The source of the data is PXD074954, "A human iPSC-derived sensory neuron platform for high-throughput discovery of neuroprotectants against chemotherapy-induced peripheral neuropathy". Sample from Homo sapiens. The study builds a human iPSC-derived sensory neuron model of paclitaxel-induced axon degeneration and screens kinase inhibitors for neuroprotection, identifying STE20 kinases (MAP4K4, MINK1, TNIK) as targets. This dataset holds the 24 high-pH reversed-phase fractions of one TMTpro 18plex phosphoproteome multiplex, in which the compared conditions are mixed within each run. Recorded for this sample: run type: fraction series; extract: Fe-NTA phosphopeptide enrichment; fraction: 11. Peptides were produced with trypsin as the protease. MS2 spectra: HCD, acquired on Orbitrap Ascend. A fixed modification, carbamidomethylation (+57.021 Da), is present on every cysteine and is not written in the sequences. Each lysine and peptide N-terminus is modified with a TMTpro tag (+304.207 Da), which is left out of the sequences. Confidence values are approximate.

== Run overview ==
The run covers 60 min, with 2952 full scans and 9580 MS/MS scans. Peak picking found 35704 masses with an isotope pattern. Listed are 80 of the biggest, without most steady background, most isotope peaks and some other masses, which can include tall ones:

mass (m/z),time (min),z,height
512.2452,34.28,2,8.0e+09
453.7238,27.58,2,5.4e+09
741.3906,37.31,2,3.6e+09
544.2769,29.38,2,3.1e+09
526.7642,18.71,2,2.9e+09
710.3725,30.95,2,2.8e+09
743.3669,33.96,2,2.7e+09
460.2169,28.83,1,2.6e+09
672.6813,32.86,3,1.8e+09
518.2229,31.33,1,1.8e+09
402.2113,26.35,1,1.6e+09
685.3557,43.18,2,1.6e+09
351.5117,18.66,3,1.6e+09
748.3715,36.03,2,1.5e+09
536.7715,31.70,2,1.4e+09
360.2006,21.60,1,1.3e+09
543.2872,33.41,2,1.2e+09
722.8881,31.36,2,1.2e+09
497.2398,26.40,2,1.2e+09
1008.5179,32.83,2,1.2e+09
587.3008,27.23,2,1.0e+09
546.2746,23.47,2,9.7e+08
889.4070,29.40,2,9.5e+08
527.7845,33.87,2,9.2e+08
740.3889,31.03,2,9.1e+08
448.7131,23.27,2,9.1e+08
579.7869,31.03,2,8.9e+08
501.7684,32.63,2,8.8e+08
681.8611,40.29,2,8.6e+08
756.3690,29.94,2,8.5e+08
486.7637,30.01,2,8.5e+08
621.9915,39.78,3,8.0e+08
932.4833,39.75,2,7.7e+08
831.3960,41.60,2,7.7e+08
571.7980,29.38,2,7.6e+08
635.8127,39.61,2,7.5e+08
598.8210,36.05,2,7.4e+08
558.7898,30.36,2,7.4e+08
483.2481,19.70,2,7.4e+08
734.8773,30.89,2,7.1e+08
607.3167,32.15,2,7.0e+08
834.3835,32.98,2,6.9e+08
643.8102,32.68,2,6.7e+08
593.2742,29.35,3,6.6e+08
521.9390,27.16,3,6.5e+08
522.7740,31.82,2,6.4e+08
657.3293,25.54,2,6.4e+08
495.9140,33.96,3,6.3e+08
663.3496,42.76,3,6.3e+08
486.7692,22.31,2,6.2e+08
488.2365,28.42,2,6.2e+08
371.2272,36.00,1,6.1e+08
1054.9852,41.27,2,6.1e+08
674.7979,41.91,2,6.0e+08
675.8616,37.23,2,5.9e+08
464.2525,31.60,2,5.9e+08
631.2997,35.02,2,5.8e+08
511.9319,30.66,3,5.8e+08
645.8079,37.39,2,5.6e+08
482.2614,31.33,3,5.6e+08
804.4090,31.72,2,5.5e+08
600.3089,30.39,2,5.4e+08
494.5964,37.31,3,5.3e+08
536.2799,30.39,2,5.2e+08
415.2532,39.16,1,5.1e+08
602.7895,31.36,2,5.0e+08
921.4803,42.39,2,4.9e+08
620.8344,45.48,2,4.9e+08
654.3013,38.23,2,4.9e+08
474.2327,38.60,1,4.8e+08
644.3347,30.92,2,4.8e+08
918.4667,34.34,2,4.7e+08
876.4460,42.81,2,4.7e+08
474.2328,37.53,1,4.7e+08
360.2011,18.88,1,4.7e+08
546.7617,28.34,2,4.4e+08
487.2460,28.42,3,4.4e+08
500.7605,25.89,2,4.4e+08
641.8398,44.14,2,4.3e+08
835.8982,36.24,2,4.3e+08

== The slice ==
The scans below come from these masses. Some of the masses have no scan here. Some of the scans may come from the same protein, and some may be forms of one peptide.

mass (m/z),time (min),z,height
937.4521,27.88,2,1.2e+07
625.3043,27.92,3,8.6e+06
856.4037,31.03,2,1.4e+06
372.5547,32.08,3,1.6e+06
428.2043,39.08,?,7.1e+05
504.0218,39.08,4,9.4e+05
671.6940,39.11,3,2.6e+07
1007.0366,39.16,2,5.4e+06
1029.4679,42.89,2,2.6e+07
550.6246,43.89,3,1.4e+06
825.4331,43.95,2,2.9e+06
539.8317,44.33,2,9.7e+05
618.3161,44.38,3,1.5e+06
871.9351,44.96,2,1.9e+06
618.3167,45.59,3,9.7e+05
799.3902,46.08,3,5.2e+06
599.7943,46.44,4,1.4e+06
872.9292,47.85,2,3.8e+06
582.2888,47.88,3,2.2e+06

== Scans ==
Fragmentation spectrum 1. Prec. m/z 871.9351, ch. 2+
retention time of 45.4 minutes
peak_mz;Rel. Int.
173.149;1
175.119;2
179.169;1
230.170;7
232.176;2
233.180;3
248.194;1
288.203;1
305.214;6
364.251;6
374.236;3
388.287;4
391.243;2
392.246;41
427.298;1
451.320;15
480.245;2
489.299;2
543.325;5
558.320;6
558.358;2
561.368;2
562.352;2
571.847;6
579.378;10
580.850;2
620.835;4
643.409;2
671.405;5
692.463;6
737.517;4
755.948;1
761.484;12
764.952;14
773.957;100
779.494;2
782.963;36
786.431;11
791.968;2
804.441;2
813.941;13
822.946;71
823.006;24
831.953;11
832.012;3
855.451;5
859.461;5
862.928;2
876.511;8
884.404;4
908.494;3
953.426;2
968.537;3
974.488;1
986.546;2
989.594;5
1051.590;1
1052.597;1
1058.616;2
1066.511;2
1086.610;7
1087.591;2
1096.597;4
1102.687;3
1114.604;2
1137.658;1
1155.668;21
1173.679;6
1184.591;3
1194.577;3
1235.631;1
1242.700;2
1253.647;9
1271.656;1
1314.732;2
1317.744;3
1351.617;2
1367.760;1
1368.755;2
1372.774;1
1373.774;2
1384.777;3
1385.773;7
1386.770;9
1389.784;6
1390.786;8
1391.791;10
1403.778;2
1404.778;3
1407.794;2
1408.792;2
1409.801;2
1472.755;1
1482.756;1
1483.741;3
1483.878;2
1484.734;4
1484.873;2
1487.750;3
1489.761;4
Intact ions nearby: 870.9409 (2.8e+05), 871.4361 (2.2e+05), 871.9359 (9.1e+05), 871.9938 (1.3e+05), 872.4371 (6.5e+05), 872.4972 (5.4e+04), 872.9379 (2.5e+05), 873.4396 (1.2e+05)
Fragment assignments: y1 +K = 451.320; y2 +Q = 579.378; y3 +I = 692.463; y4 +S(ph) = 859.461; y5 +D = 974.488; y8 +PS(ph)I = 1351.617; b1 +S = 392.246; b2 +P = 489.299; b5 +S(ph)ID = 884.404; y2-H2O = 561.368; y2-NH3 = 562.352; y4-H3PO4 = 761.484; y5-H3PO4 = 876.511; y6-H3PO4 = 989.594; y8-H3PO4 = 1253.647; b3-H3PO4 = 558.320; b4-H3PO4 = 671.405; b5-H3PO4 = 786.431; b6-H3PO4 = 953.426; b7-H3PO4 = 1066.511; b8-H3PO4 = 1194.577; a1 = 364.251; parent-H3PO4²⁺ = 822.946; parent-H2O²⁺ = 862.928; intact tag = 305.214
Matches:
#1 SPS(ph)IDS(ph)IQK (probable, 95%)
Source protein: Catenin delta-2 (CTNND2, Q9UQB3) (or a close relative)

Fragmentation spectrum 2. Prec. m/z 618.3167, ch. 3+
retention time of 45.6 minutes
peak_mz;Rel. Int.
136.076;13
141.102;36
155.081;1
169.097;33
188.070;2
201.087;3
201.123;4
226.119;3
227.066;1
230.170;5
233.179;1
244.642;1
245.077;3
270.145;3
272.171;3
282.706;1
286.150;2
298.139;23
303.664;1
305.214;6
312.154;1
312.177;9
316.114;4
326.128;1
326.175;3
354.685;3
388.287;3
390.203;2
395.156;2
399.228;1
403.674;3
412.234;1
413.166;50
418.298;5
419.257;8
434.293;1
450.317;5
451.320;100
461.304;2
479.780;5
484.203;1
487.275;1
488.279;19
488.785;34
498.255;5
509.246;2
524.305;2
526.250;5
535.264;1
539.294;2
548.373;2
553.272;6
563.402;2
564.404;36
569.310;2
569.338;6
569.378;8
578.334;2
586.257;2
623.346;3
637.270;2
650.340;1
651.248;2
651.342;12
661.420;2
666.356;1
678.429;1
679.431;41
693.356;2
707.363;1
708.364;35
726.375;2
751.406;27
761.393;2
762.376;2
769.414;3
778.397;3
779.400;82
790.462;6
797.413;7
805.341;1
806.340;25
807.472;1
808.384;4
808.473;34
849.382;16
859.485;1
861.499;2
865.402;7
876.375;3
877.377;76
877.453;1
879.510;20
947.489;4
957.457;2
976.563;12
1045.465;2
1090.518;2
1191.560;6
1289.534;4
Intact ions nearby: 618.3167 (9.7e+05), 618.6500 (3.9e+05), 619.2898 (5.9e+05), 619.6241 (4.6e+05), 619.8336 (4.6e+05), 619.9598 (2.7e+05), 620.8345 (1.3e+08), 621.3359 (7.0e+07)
Fragment assignments: y1 +K = 451.320; y2 +I = 564.404; y2²⁺ = 282.706; y3 +D = 679.431; y4 +E = 808.473; y5 +A = 879.510; y6 +P = 976.563; y6²⁺ = 488.785; y7²⁺ +A = 524.305; b1 +N = 419.257; b2 +S(ph) = 586.257; b4 +YG = 806.340; b5 +A = 877.377; b7 +PA = 1045.465; b9 +ED = 1289.534; y1-NH3 = 434.293; y3-H2O = 661.420; y4-H2O = 790.462; y5-H2O = 861.499; y6-H2O²⁺ = 479.780; b2-H3PO4 = 488.279; b3-H3PO4 = 651.342; b4-H3PO4 = 708.364; b5-H3PO4 = 779.400; b7-H3PO4 = 947.489; b9-H3PO4 = 1191.560; a5 = 849.382; internal AP-CO = 141.102; internal AP = 169.097; internal AE = 201.087; internal GAP = 226.119; internal ED-H2O = 227.066; internal ED = 245.077; internal PAE = 298.139; internal AED = 316.114; internal PAED = 413.166; internal PAEDI = 526.250; imm. Y = 136.076; intact tag = 305.214
Matches:
#1 NS(ph)YGAPAEDIK (secure, 99%)
Source protein: Catenin delta-2 (CTNND2, Q9UQB3)

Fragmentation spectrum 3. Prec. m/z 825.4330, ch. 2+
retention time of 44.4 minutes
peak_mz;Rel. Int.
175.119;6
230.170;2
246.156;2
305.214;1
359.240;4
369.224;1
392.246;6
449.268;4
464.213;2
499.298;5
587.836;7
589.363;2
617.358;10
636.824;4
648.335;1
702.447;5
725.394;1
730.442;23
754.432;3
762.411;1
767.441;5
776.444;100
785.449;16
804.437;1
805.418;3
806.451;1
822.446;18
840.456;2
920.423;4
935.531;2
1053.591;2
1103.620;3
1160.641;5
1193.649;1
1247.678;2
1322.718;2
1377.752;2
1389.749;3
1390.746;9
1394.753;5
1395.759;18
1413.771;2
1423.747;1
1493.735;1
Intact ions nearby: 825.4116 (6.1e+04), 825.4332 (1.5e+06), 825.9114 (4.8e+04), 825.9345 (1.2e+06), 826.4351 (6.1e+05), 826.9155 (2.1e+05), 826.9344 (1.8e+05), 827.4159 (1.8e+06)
Fragment assignments: y1 +R = 175.119; y2 +A = 246.156; y3 +L = 359.240; y8 = 920.423; b1 +S = 392.246; b2 +G = 449.268; b4 +PA = 617.358; b5 +L = 730.442; b8 +PPE = 1053.591; y5-H3PO4 = 499.298; y7-H3PO4 = 725.394; y8-H3PO4 = 822.446; y9-H3PO4 = 935.531; y11-H3PO4 = 1103.620; y12-H3PO4 = 1160.641; b10-H3PO4 = 1193.649; a4 = 589.363; a5 = 702.447; parent-H3PO4²⁺ = 776.444; intact tag = 305.214
Matches:
#1 SGPALPPEGT(ph)LAR (secure, 99%)
Source protein: Catenin delta-2 (CTNND2, Q9UQB3)

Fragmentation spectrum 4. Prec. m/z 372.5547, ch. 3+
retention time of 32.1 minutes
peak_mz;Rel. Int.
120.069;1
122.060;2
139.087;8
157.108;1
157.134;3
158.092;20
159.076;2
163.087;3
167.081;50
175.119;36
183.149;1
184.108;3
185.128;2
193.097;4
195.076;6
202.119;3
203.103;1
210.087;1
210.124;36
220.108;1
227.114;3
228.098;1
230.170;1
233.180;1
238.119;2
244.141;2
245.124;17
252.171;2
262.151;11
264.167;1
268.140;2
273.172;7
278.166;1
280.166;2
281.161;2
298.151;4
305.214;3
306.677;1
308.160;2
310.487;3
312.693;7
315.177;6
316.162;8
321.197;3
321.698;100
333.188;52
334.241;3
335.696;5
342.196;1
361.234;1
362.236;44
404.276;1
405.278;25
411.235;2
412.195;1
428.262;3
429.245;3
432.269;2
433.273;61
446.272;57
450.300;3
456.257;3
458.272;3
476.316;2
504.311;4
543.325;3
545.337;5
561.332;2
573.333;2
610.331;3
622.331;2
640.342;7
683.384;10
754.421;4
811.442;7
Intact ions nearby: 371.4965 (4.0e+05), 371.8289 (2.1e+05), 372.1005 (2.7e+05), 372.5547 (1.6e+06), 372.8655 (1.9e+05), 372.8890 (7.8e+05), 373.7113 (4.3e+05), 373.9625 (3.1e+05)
Fragment assignments: none
Matches: unknown

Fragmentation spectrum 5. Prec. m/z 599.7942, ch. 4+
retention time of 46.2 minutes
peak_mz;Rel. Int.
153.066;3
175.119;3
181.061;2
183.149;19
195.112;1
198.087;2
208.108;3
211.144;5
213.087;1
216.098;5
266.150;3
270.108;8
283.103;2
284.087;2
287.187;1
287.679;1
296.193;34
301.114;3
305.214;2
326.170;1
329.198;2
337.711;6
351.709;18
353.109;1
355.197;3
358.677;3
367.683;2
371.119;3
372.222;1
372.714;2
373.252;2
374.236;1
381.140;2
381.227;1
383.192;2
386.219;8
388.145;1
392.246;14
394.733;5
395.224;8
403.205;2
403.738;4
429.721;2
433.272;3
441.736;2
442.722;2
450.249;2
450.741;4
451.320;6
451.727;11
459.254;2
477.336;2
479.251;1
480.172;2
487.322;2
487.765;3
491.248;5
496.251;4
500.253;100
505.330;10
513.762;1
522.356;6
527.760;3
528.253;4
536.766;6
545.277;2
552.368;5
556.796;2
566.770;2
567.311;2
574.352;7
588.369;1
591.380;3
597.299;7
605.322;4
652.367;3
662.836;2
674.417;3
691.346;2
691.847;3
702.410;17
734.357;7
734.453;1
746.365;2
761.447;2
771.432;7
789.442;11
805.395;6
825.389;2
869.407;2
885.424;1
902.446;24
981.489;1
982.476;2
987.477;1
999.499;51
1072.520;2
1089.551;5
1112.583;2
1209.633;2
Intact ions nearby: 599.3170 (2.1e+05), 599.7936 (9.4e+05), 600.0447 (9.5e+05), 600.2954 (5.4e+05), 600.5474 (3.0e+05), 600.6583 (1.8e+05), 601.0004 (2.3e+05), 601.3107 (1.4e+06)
Fragment assignments: y1 +R = 175.119; y4 +GTY = 496.251; y5 +T = 597.299; y6 +H = 734.357; y6²⁺ = 367.683; y7 +A = 805.395; y7²⁺ = 403.205; y8 +P = 902.446; y8²⁺ = 451.727; y9 +P = 999.499; y9²⁺ = 500.253; y10 +L = 1112.583; y10²⁺ = 556.796; y11 +P = 1209.633; y11²⁺ = 605.322; y12²⁺ +D = 662.836; y13²⁺ +G = 691.346; b1 +S = 392.246; b2 +L = 505.330; y6-H2O²⁺ = 358.677; y8-NH3 = 885.424; y8-H2O²⁺ = 442.722; y9-H2O = 981.489; y9-NH3 = 982.476; y9-H2O²⁺ = 491.248; y14-H2O²⁺ = 746.365; b2-H2O = 487.322; b3-H3PO4 = 574.352; b4-H3PO4 = 702.410; b5-H3PO4 = 789.442; b5-H2O = 869.407; b8-H3PO4 = 1089.551; a2 = 477.336; internal PL-CO = 183.149; internal PP = 195.112; internal QS-H2O = 198.087; internal PL = 211.144; internal DP = 213.087; internal QS = 216.098; internal PPA = 266.150; internal GDP = 270.108; internal QGD = 301.114; internal DPL = 326.170; internal GDPL = 383.192; internal SQGD = 388.145; intact tag = 305.214; y13²⁺+i = 691.847
Matches:
#1 SLS(ph)QSQGDPLPPAHTGTYR (secure, 98%)
Source protein: Catenin delta-2 (CTNND2, Q9UQB3)

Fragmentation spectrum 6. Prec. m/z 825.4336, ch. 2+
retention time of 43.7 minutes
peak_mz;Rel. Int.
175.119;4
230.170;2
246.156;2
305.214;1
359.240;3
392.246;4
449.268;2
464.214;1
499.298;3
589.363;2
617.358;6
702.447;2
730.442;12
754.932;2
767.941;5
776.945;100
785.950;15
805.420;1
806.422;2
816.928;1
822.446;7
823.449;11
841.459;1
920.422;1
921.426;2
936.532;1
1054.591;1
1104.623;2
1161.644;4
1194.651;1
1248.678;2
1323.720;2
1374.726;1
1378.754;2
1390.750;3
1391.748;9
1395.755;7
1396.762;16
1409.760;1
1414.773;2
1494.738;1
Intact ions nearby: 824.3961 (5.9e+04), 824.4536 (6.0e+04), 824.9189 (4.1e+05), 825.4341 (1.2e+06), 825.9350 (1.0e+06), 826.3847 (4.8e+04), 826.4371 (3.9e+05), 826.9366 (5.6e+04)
Same precursor as scan 3. Shared peaks include that scan's b1, b2, b4, b5, y1, y2, y3 and y8.
Fragment assignments: y1 +R = 175.119; y2 +A = 246.156; y3 +L = 359.240; y8 = 920.422; b1 +S = 392.246; b2 +G = 449.268; b4 +PA = 617.358; b5 +L = 730.442; y5-H3PO4 = 499.298; y8-H3PO4 = 822.446; a4 = 589.363; a5 = 702.447; intact tag = 305.214
Matches:
#1 SGPALPPEGT(ph)LAR (secure, 99%)
Source protein: Catenin delta-2 (CTNND2, Q9UQB3)

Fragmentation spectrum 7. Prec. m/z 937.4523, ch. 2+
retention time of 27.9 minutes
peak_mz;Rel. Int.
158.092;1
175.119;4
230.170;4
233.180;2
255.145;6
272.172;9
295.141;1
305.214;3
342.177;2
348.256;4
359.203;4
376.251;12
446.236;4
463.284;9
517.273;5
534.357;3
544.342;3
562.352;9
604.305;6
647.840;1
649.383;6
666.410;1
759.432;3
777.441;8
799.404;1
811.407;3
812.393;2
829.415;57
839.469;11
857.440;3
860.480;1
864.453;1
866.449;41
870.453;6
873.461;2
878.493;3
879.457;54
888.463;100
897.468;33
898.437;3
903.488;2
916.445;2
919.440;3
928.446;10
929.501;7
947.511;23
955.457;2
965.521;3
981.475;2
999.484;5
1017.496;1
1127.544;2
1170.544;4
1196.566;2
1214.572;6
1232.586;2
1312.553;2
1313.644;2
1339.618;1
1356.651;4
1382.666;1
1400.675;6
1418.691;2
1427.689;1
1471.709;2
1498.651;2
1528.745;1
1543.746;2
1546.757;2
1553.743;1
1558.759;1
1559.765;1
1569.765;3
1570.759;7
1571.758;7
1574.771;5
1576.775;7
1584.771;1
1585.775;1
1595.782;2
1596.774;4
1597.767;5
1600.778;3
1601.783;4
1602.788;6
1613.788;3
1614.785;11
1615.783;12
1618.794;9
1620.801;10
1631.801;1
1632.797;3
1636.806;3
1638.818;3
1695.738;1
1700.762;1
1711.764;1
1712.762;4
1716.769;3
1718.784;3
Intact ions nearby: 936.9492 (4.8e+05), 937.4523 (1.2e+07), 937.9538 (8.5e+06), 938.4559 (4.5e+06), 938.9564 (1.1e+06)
Fragment assignments: y1 +R = 175.119; y2 +P = 272.172; y3 +S = 359.203; y4 +S = 446.236; y5 +A = 517.273; y6 +S = 604.305; y8 +PQ = 829.415; y12 = 1312.553; y14 +SV = 1498.651; b1 +A = 376.251; b2 +S = 463.284; b3 +V = 562.352; b4 +S = 649.383; b5 +Q = 777.441; b6 +T = 878.493; y1-NH3 = 158.092; y2-NH3 = 255.145; y3-NH3 = 342.177; y8-H2O = 811.407; y8-NH3 = 812.393; y9-H3PO4 = 898.437; y10-H3PO4 = 999.484; y11-H3PO4 = 1127.544; y12-H3PO4 = 1214.572; y13-H3PO4 = 1313.644; y14-H3PO4 = 1400.675; b3-H2O = 544.342; b5-H2O = 759.432; b6-H2O = 860.480; b7-H3PO4 = 947.511; b10-H2O = 1339.618; a1 = 348.256; a3 = 534.357; parent-H3PO4²⁺ = 888.463; parent-H2O²⁺ = 928.446; intact tag = 305.214
Matches:
#1 ASVSQTS(ph)PQSASSPR (probable, 95%)
Source protein: RB1-inducible coiled-coil protein 1 (RB1CC1, Q8TDY2)

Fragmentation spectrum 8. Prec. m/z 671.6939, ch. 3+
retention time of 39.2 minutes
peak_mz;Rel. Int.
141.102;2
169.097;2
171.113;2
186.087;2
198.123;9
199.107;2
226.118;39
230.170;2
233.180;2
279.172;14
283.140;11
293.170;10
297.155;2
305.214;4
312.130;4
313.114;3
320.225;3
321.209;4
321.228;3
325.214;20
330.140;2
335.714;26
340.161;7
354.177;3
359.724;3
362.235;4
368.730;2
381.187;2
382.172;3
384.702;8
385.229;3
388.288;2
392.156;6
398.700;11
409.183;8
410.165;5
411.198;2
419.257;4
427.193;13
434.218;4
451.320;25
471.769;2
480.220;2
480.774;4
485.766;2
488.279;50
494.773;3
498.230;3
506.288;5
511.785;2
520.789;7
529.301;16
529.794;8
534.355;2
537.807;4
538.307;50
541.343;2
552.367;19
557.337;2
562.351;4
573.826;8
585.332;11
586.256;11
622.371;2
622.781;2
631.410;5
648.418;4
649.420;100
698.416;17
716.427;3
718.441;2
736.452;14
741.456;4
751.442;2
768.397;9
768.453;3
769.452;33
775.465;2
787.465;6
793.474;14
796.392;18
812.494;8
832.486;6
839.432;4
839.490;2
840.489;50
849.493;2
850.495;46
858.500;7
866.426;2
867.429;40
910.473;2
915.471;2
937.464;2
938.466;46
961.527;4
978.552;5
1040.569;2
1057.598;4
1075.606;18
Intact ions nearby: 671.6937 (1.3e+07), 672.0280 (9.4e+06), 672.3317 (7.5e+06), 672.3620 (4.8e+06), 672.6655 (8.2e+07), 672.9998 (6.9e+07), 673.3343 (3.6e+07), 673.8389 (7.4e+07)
Fragment assignments: y1 +K = 451.320; y2 +T = 552.367; y3 +P = 649.420; y3²⁺ = 325.214; y4 +S = 736.452; y4²⁺ = 368.730; y5 +G = 793.474; y6 +G = 850.495; y7 +Q = 978.552; y8 +P = 1075.606; y8²⁺ = 538.307; y9²⁺ +A = 573.826; b1 +G = 362.235; b2 +G = 419.257; b3 +S(ph) = 586.256; b5 +PL = 796.392; b6 +A = 867.429; b7 +A = 938.466; y2-H2O = 534.355; y3-H2O = 631.410; y4-H2O = 718.441; y4-H2O²⁺ = 359.724; y5-H2O = 775.465; y6-H2O = 832.486; y7-NH3 = 961.527; y7-H2O²⁺ = 480.774; y8-H2O = 1057.598; y8-H2O²⁺ = 529.301; y8-NH3²⁺ = 529.794; b3-H3PO4 = 488.279; b4-H3PO4 = 585.332; b5-H3PO4 = 698.416; b6-H3PO4 = 769.452; b7-H3PO4 = 840.489; a5 = 768.397; a6 = 839.432; a7 = 910.473; internal AP-CO = 141.102; internal AP = 169.097; internal PT-CO = 171.113; internal QG = 186.087; internal PQ-CO = 198.123; internal PT = 199.107; internal PQ = 226.118; internal PQG = 283.140; internal APQ = 297.155; internal QGGS = 330.140; internal PQGG = 340.161; internal APQG = 354.177; internal PQGGS = 427.193; intact tag = 305.214
Matches:
#1 GGS(ph)PLAAPQGGSPTK (secure, 99%)
Source protein: Catenin delta-2 (CTNND2, Q9UQB3)

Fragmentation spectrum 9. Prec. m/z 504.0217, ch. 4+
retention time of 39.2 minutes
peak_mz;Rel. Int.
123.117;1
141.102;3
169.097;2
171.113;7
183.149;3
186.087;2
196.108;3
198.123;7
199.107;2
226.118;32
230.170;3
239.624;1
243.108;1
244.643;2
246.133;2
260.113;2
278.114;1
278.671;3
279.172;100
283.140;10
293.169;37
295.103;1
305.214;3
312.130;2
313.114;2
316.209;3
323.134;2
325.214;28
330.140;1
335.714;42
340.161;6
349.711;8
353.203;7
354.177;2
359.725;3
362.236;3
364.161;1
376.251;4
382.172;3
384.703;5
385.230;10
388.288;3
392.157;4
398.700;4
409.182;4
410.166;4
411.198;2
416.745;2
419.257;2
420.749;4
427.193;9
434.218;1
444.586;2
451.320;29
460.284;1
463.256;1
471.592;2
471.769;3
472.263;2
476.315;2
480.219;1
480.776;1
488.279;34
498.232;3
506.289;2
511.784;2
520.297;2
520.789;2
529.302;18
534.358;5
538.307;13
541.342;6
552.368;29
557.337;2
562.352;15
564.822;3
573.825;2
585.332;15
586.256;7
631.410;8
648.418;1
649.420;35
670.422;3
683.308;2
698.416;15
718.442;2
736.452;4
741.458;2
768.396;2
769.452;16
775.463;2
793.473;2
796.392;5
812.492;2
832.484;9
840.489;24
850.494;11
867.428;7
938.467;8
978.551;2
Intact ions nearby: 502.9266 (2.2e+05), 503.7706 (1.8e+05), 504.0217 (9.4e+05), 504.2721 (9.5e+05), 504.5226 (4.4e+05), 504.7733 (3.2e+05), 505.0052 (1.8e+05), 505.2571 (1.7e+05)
Same neutral mass as scan 8, at another charge and at about the same time. Recurring here: that scan's y3, y3²⁺, y4, y5, y6, y7, y8²⁺ and y9²⁺.
Fragment assignments: y1 +K = 451.320; y2 +T = 552.368; y3 +P = 649.420; y3²⁺ = 325.214; y4 +S = 736.452; y5 +G = 793.473; y6 +G = 850.494; y7 +Q = 978.551; y8²⁺ +P = 538.307; y9²⁺ +A = 573.825; b1 +G = 362.236; b2 +G = 419.257; b3 +S(ph) = 586.256; b4 +P = 683.308; b5 +L = 796.392; b6 +A = 867.428; b7 +A = 938.467; y2-H2O = 534.358; y3-H2O = 631.410; y3-H2O²⁺ = 316.209; y4-H2O = 718.442; y4-H2O²⁺ = 359.725; y5-H2O = 775.463; y6-H2O = 832.484; y6-H2O²⁺ = 416.745; y7-H2O²⁺ = 480.776; y8-H2O²⁺ = 529.302; y9-H2O²⁺ = 564.822; b3-H3PO4 = 488.279; b4-H3PO4 = 585.332; b5-H3PO4 = 698.416; b6-H3PO4 = 769.452; b7-H3PO4 = 840.489; a5 = 768.396; internal AP-CO = 141.102; internal AP = 169.097; internal PT-CO = 171.113; internal QG = 186.087; internal PQ-CO = 198.123; internal PT = 199.107; internal PQ = 226.118; internal QGG = 243.108; internal PQG = 283.140; internal QGGS = 330.140; internal PQGG = 340.161; internal APQG = 354.177; internal PQGGS = 427.193; intact tag = 305.214
Matches:
#1 GGS(ph)PLAAPQGGSPTK (secure, 99%)
Source protein: Catenin delta-2 (CTNND2, Q9UQB3)

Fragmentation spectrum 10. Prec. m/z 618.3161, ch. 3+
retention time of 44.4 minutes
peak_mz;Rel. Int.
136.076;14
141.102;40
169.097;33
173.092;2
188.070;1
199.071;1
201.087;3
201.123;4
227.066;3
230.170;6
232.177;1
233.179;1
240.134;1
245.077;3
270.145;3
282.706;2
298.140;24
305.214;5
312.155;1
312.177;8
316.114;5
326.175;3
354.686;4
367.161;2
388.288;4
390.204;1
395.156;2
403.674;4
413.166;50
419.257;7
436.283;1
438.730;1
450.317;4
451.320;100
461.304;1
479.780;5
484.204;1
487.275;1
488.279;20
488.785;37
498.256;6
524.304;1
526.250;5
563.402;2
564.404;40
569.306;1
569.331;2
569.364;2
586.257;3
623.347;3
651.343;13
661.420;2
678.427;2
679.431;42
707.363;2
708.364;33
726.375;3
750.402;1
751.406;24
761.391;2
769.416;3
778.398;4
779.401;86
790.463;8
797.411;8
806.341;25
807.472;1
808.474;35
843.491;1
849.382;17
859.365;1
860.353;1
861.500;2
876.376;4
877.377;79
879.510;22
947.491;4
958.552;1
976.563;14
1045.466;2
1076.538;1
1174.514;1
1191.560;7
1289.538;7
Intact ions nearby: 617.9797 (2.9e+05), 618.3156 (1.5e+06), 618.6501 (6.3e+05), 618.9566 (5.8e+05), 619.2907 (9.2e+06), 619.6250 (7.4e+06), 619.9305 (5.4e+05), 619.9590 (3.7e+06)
Same precursor as scan 2. Recurring here: scan 2's y2, y2²⁺, y3, y4, y5, y6, y6²⁺ and y7²⁺.
Fragment assignments: y1 +K = 451.320; y2 +I = 564.404; y2²⁺ = 282.706; y3 +D = 679.431; y4 +E = 808.474; y5 +A = 879.510; y6 +P = 976.563; y6²⁺ = 488.785; y7²⁺ +A = 524.304; b1 +N = 419.257; b2 +S(ph) = 586.257; b4 +YG = 806.341; b5 +A = 877.377; b7 +PA = 1045.466; b8 +E = 1174.514; b9 +D = 1289.538; y3-H2O = 661.420; y4-H2O = 790.463; y5-H2O = 861.500; y6-H2O = 958.552; y6-H2O²⁺ = 479.780; b2-H3PO4 = 488.279; b3-H3PO4 = 651.343; b4-H3PO4 = 708.364; b5-H3PO4 = 779.401; b5-H2O = 859.365; b5-NH3 = 860.353; b7-H3PO4 = 947.491; b8-H3PO4 = 1076.538; b9-H3PO4 = 1191.560; a5 = 849.382; internal AP-CO = 141.102; internal AP = 169.097; internal AE-CO = 173.092; internal AE = 201.087; internal ED-H2O = 227.066; internal APA = 240.134; internal ED = 245.077; internal PAE = 298.140; internal AED = 316.114; internal PAED = 413.166; internal PAEDI = 526.250; imm. Y = 136.076; intact tag = 305.214
Matches:
#1 NS(ph)YGAPAEDIK (secure, 99%)
Source protein: Catenin delta-2 (CTNND2, Q9UQB3)

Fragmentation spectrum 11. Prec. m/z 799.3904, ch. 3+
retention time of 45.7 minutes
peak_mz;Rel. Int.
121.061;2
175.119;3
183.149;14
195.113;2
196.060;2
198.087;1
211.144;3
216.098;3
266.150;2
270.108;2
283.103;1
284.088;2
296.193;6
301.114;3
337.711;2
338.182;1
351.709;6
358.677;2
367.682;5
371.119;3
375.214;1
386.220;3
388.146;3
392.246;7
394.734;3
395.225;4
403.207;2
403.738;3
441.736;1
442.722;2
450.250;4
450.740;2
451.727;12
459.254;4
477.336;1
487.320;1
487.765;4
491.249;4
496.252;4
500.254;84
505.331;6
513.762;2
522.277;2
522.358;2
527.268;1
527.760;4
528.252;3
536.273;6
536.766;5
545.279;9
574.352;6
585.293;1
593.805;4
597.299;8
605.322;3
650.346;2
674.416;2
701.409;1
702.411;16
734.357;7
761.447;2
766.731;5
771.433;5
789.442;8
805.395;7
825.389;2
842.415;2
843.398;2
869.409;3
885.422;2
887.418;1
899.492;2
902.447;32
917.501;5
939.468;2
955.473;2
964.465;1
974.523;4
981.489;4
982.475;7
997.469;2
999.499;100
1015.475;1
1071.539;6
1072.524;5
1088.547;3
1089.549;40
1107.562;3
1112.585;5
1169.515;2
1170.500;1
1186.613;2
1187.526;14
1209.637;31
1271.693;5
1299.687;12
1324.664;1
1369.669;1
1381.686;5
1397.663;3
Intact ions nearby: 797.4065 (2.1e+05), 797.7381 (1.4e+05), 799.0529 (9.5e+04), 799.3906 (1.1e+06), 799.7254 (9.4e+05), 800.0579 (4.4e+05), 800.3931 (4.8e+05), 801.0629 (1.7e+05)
The same neutral mass as scan 5, at another charge. The peaks in common include that scan's y7, y8, y8²⁺, y9, y9²⁺, y10, y11 and y11²⁺.
Fragment assignments: y1 +R = 175.119; y2 +Y = 338.182; y4 +GT = 496.252; y5 +T = 597.299; y6 +H = 734.357; y6²⁺ = 367.682; y7 +A = 805.395; y8 +P = 902.447; y8²⁺ = 451.727; y9 +P = 999.499; y9²⁺ = 500.254; y10 +L = 1112.585; y11 +P = 1209.637; y11²⁺ = 605.322; y12 +D = 1324.664; y13 +G = 1381.686; b1 +S = 392.246; b2 +L = 505.331; b5 +S(ph)QS = 887.418; b6 +Q = 1015.475; b8 +GD = 1187.526; b10 +PL = 1397.663; y6-H2O²⁺ = 358.677; y8-NH3 = 885.422; y8-H2O²⁺ = 442.722; y9-H2O = 981.489; y9-NH3 = 982.475; y9-H2O²⁺ = 491.249; b2-H2O = 487.320; b3-H3PO4 = 574.352; b4-H3PO4 = 702.411; b5-H3PO4 = 789.442; b5-H2O = 869.409; b6-H3PO4 = 917.501; b6-H2O = 997.469; b7-H3PO4 = 974.523; b8-H3PO4 = 1089.549; b8-H2O = 1169.515; b8-NH3 = 1170.500; b9-H3PO4 = 1186.613; b10-H3PO4 = 1299.687; a2 = 477.336; a10 = 1369.669; parent-H3PO4³⁺ = 766.731; internal PL-CO = 183.149; internal PP = 195.113; internal QS-H2O = 198.087; internal PL = 211.144; internal QS = 216.098; internal PPA = 266.150; internal GDP = 270.108; internal QGD = 301.114; internal SQGD = 388.146; internal PPAH = 403.207
Matches:
#1 SLS(ph)QSQGDPLPPAHTGTYR (probable, 90%)
#2 S(ph)LSQSQGDPLPPAHTGTYR (outside chance, 5%)
The site of the modification is ambiguous.
Source protein: Catenin delta-2 (CTNND2, Q9UQB3)

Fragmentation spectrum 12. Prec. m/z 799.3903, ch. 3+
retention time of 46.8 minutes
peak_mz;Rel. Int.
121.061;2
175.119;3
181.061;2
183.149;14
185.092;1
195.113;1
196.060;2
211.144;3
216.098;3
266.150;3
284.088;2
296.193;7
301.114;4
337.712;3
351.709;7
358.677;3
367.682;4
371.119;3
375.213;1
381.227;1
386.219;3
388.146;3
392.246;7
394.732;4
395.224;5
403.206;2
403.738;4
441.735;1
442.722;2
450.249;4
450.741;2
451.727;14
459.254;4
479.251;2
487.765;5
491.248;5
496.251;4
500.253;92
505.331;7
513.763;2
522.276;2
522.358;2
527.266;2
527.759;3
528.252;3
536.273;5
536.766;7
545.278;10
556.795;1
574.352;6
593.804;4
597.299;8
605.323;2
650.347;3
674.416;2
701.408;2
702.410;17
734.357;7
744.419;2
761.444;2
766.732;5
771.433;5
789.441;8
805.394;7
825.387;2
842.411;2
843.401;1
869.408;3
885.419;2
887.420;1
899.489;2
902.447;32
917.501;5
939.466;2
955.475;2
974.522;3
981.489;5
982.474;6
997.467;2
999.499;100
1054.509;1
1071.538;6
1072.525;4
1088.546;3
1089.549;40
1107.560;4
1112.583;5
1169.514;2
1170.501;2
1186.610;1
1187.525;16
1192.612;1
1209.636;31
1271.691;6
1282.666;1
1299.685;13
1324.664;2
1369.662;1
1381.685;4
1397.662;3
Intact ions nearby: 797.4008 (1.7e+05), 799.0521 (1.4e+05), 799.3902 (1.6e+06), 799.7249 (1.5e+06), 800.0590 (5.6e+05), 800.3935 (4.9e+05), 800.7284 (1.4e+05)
The same precursor as scan 11. The peaks in common include scan 11's y8²⁺, y9, y9²⁺, y10, y11, y11²⁺, y12 and y13.
Fragment assignments: y1 +R = 175.119; y4 +GTY = 496.251; y5 +T = 597.299; y6 +H = 734.357; y6²⁺ = 367.682; y7 +A = 805.394; y8 +P = 902.447; y8²⁺ = 451.727; y9 +P = 999.499; y9²⁺ = 500.253; y10 +L = 1112.583; y10²⁺ = 556.795; y11 +P = 1209.636; y11²⁺ = 605.323; y12 +D = 1324.664; y13 +G = 1381.685; b1 +S = 392.246; b2 +L = 505.331; b5 +S(ph)QS = 887.420; b8 +QGD = 1187.525; b10 +PL = 1397.662; y6-H2O²⁺ = 358.677; y8-NH3 = 885.419; y8-H2O²⁺ = 442.722; y9-H2O = 981.489; y9-NH3 = 982.474; y9-H2O²⁺ = 491.248; y11-NH3 = 1192.612; b3-H3PO4 = 574.352; b4-H3PO4 = 702.410; b5-H3PO4 = 789.441; b5-H2O = 869.408; b6-H3PO4 = 917.501; b6-H2O = 997.467; b7-H3PO4 = 974.522; b8-H3PO4 = 1089.549; b8-H2O = 1169.514; b8-NH3 = 1170.501; b9-H3PO4 = 1186.610; b10-H3PO4 = 1299.685; a10 = 1369.662; parent-H3PO4³⁺ = 766.732; internal PL-CO = 183.149; internal PP = 195.113; internal PL = 211.144; internal QS = 216.098; internal PPA = 266.150; internal QGD = 301.114; internal SQGD = 388.146; internal PPAH = 403.206
Matches:
#1 SLS(ph)QSQGDPLPPAHTGTYR (secure, 98%)
Source protein: Catenin delta-2 (CTNND2, Q9UQB3)

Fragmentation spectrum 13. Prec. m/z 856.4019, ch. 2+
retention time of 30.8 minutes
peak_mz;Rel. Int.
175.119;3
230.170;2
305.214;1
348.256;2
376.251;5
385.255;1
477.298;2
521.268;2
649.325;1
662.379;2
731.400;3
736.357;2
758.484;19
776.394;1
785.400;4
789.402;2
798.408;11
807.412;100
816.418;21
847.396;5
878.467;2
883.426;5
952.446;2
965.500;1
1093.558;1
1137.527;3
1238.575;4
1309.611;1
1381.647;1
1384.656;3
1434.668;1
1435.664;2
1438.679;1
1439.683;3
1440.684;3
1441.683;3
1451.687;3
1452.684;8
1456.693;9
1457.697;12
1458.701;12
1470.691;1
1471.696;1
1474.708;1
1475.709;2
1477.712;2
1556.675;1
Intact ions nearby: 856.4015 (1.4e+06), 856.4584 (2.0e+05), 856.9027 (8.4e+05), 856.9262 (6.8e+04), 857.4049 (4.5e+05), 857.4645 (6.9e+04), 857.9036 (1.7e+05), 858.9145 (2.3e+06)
Fragment assignments: y1 +R = 175.119; y5 = 521.268; y6 +Q = 649.325; y7 +S = 736.357; y8 +F = 883.426; b1 +A = 376.251; b2 +T = 477.298; b4 +GQ = 662.379; y9-H3PO4 = 952.446; y11-H3PO4 = 1137.527; y12-H3PO4 = 1238.575; b5-H3PO4 = 731.400; b6-H3PO4 = 878.467; b7-H3PO4 = 965.500; b8-H3PO4 = 1093.558; a1 = 348.256; parent-H3PO4²⁺ = 807.412; parent-H2O²⁺ = 847.396; intact tag = 305.214
Matches:
#1 ATGQS(ph)FSQGTTSR (secure, 99%)
Source protein: Catenin delta-2 (CTNND2, Q9UQB3)

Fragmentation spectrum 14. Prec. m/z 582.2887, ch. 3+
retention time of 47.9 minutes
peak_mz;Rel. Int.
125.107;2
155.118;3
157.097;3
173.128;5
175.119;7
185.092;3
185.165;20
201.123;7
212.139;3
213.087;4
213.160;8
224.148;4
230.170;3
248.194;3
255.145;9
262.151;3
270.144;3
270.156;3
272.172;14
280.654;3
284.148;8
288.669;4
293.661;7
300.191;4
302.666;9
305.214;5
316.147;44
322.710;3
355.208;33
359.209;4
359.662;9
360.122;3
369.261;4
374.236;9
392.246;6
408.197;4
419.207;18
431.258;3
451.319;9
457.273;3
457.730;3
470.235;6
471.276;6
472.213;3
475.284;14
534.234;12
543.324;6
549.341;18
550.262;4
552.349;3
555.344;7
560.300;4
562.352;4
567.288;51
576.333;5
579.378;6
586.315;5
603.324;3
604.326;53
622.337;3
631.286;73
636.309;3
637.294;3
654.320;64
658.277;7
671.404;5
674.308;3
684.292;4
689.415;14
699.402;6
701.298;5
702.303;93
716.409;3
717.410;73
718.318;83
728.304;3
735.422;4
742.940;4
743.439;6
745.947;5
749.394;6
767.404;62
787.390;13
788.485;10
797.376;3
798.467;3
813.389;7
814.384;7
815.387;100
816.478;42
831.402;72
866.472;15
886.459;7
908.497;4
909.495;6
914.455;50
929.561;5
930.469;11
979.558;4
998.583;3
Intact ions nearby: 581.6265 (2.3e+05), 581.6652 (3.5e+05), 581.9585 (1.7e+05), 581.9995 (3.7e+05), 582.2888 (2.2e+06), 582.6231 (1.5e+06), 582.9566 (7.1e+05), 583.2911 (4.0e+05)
Fragment assignments: y1 +R = 175.119; y2 +P = 272.172; y3 +M(ox) = 419.207; y4 +D = 534.234; y5 +P = 631.286; y5²⁺ = 316.147; y6 +S = 718.318; y6²⁺ = 359.662; y7 +L = 831.402; y8 +V = 930.469; b1 +S = 392.246; b3 +T(ph)E = 702.303; b4 +L = 815.387; b5 +V = 914.455; y2-NH3 = 255.145; y3-CH4SO = 355.208; y4-CH4SO = 470.235; y5-CH4SO = 567.288; y5-CH4SO²⁺ = 284.148; y6-CH4SO = 654.320; y6-NH3 = 701.298; y7-CH4SO = 767.404; y7-H2O = 813.389; y7-NH3 = 814.384; y8-CH4SO = 866.472; y9-CH4SO = 979.558; b2-H3PO4 = 475.284; b3-H3PO4 = 604.326; b3-H2O = 684.292; b4-H3PO4 = 717.410; b4-H2O = 797.376; b5-H3PO4 = 816.478; b6-H3PO4 = 929.561; a3 = 674.308; a4 = 787.390; a5 = 886.459; internal SP-CO = 157.097; internal LS-CO = 173.128; internal SP = 185.092; internal LV-CO = 185.165; internal LS = 201.123; internal PD = 213.087; internal LV = 213.160; internal VLS = 300.191; internal PDM(ox) = 360.122; intact tag = 305.214
Matches:
#1 ST(ph)ELVLSPDM(ox)PR (uncertain, 55%)
#2 S(ph)TELVLSPDM(ox)PR (uncertain, 45%)
The site of the modification is ambiguous.
Source protein: RB1-inducible coiled-coil protein 1 (RB1CC1, Q8TDY2)

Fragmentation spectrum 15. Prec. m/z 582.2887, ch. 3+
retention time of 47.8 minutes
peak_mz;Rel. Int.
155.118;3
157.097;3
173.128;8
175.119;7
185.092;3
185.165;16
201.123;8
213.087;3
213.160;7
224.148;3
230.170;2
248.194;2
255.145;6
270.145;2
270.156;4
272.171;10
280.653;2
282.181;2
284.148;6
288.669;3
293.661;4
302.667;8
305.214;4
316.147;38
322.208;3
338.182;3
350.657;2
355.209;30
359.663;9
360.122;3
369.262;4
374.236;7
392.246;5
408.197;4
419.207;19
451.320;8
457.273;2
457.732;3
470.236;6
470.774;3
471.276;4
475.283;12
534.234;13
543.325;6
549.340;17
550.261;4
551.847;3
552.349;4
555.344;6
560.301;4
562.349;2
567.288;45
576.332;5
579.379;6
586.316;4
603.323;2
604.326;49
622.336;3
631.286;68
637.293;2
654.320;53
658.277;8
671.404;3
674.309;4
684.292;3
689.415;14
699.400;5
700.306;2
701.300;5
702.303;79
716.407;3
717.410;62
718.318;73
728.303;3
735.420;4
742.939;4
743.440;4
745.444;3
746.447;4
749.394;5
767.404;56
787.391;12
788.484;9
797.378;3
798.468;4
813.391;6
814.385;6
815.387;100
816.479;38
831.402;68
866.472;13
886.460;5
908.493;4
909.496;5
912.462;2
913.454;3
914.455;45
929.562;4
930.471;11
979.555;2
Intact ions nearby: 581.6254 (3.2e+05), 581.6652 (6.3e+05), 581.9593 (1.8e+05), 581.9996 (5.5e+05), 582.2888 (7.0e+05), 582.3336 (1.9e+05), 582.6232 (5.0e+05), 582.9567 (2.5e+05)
Fragment assignments: y1 +R = 175.119; y2 +P = 272.171; y3 +M(ox) = 419.207; y4 +D = 534.234; y5 +P = 631.286; y5²⁺ = 316.147; y6 +S = 718.318; y6²⁺ = 359.663; y7 +L = 831.402; y8 +V = 930.471; b1 +S = 392.246; b3 +T(ph)E = 702.303; b4 +L = 815.387; b5 +V = 914.455; y2-NH3 = 255.145; y3-CH4SO = 355.209; y4-CH4SO = 470.236; y5-CH4SO = 567.288; y5-CH4SO²⁺ = 284.148; y6-CH4SO = 654.320; y6-H2O = 700.306; y6-H2O²⁺ = 350.657; y7-CH4SO = 767.404; y7-H2O = 813.391; y8-CH4SO = 866.472; y8-H2O = 912.462; y9-CH4SO = 979.555; b2-H3PO4 = 475.283; b3-H3PO4 = 604.326; b3-H2O = 684.292; b4-H3PO4 = 717.410; b4-H2O = 797.378; b5-H3PO4 = 816.479; b6-H3PO4 = 929.562; a3 = 674.309; a4 = 787.391; a5 = 886.460; internal SP-CO = 157.097; internal LS-CO = 173.128; internal SP = 185.092; internal LV-CO = 185.165; internal LS = 201.123; internal PD = 213.087; internal LV = 213.160; internal PDM(ox) = 360.122; intact tag = 305.214
Matches:
#1 ST(ph)ELVLSPDM(ox)PR (probable, 90%)
#2 S(ph)TELVLSPDM(ox)PR (outside chance, 10%)
The site of the modification is ambiguous.
Source protein: RB1-inducible coiled-coil protein 1 (RB1CC1, Q8TDY2)

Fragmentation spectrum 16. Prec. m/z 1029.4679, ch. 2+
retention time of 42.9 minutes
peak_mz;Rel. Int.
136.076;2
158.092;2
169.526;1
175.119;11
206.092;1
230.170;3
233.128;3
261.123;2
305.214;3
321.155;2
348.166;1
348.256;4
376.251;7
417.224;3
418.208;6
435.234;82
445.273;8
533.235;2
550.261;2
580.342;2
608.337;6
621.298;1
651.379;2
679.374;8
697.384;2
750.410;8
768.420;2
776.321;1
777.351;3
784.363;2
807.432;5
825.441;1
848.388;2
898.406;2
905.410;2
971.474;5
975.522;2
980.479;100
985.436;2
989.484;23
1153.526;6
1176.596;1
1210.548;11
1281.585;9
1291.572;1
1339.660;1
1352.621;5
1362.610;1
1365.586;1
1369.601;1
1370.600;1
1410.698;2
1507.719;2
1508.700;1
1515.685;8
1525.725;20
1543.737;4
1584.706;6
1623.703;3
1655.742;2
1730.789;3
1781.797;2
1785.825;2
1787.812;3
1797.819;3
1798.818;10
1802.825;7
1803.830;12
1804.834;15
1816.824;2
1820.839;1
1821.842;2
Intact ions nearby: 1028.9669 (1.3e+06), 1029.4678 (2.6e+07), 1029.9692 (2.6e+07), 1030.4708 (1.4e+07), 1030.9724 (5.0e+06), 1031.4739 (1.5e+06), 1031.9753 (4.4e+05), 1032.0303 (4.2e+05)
Fragment assignments: y1 +R = 175.119; y3 +PY = 435.234; y4 +D = 550.261; y5 +A = 621.298; y6 +Y = 784.363; y7 +N = 898.406; y8 +S = 985.436; y10 +PA = 1153.526; y11 +G = 1210.548; y12 +A = 1281.585; y13 +A = 1352.621; y14 +Y = 1515.685; b1 +A = 376.251; b4 +S(ph)YA = 777.351; b5 +A = 848.388; b6 +G = 905.410; b13 = 1623.703; y1-NH3 = 158.092; y2-NH3 = 321.155; y3-H2O = 417.224; y3-NH3 = 418.208; y4-NH3 = 533.235; y15-H3PO4 = 1584.706; b2-H3PO4 = 445.273; b3-H3PO4 = 608.337; b4-H3PO4 = 679.374; b5-H3PO4 = 750.410; b6-H3PO4 = 807.432; b8-H3PO4 = 975.522; b10-H3PO4 = 1176.596; b11-H3PO4 = 1339.660; b12-H3PO4 = 1410.698; b13-H3PO4 = 1525.725; b15-H3PO4 = 1785.825; a1 = 348.256; parent-H3PO4²⁺ = 980.479; internal PY-CO = 233.128; internal PY = 261.123; imm. Y = 136.076; intact tag = 305.214
Matches:
#1 AS(ph)YAAGPASNYADPYR (secure, 99%)
Source protein: Catenin delta-2 (CTNND2, Q9UQB3)

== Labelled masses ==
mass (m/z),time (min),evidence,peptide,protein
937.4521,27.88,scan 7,ASVSQTS(ph)PQSASSPR,RB1CC1
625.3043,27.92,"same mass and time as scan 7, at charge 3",ASVSQTS(ph)PQSASSPR,RB1CC1
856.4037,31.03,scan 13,ATGQS(ph)FSQGTTSR,CTNND2
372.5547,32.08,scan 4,unknown,-
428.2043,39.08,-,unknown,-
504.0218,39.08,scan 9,GGS(ph)PLAAPQGGSPTK,CTNND2
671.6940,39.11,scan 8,GGS(ph)PLAAPQGGSPTK,CTNND2
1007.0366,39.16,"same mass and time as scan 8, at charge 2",GGS(ph)PLAAPQGGSPTK,CTNND2
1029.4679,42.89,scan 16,AS(ph)YAAGPASNYADPYR,CTNND2
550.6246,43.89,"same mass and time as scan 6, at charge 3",SGPALPPEGT(ph)LAR,CTNND2
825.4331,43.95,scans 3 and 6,SGPALPPEGT(ph)LAR,CTNND2
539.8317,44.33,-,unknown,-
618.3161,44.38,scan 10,NS(ph)YGAPAEDIK,CTNND2
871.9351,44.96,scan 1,SPS(ph)IDS(ph)IQK,CTNND2 (or a close relative)
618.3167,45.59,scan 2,NS(ph)YGAPAEDIK,CTNND2
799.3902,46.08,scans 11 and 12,SLS(ph)QSQGDPLPPAHTGTYR,CTNND2
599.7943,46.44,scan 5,SLS(ph)QSQGDPLPPAHTGTYR,CTNND2
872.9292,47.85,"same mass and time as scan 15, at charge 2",ST(ph)ELVLSPDM(ox)PR (site uncertain),RB1CC1
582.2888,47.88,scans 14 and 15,ST(ph)ELVLSPDM(ox)PR (site uncertain),RB1CC1

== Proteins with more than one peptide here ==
- Scans 1, 2, 3, 5, 6, 8, 9, 10, 11, 12, 13 and 16: 7 peptides of Catenin delta-2 (CTNND2, Q9UQB3). These scans cover residues 197-209, 265-279, 436-454, 489-504, 519-540 and 1126-1136 of its 1225 residues. 1 of the peptides could also come from a close relative.
- Scans 7, 14 and 15: 2 peptides of RB1-inducible coiled-coil protein 1 (RB1CC1, Q8TDY2). These scans cover residues 237-248 and 641-655 of its 1594 residues.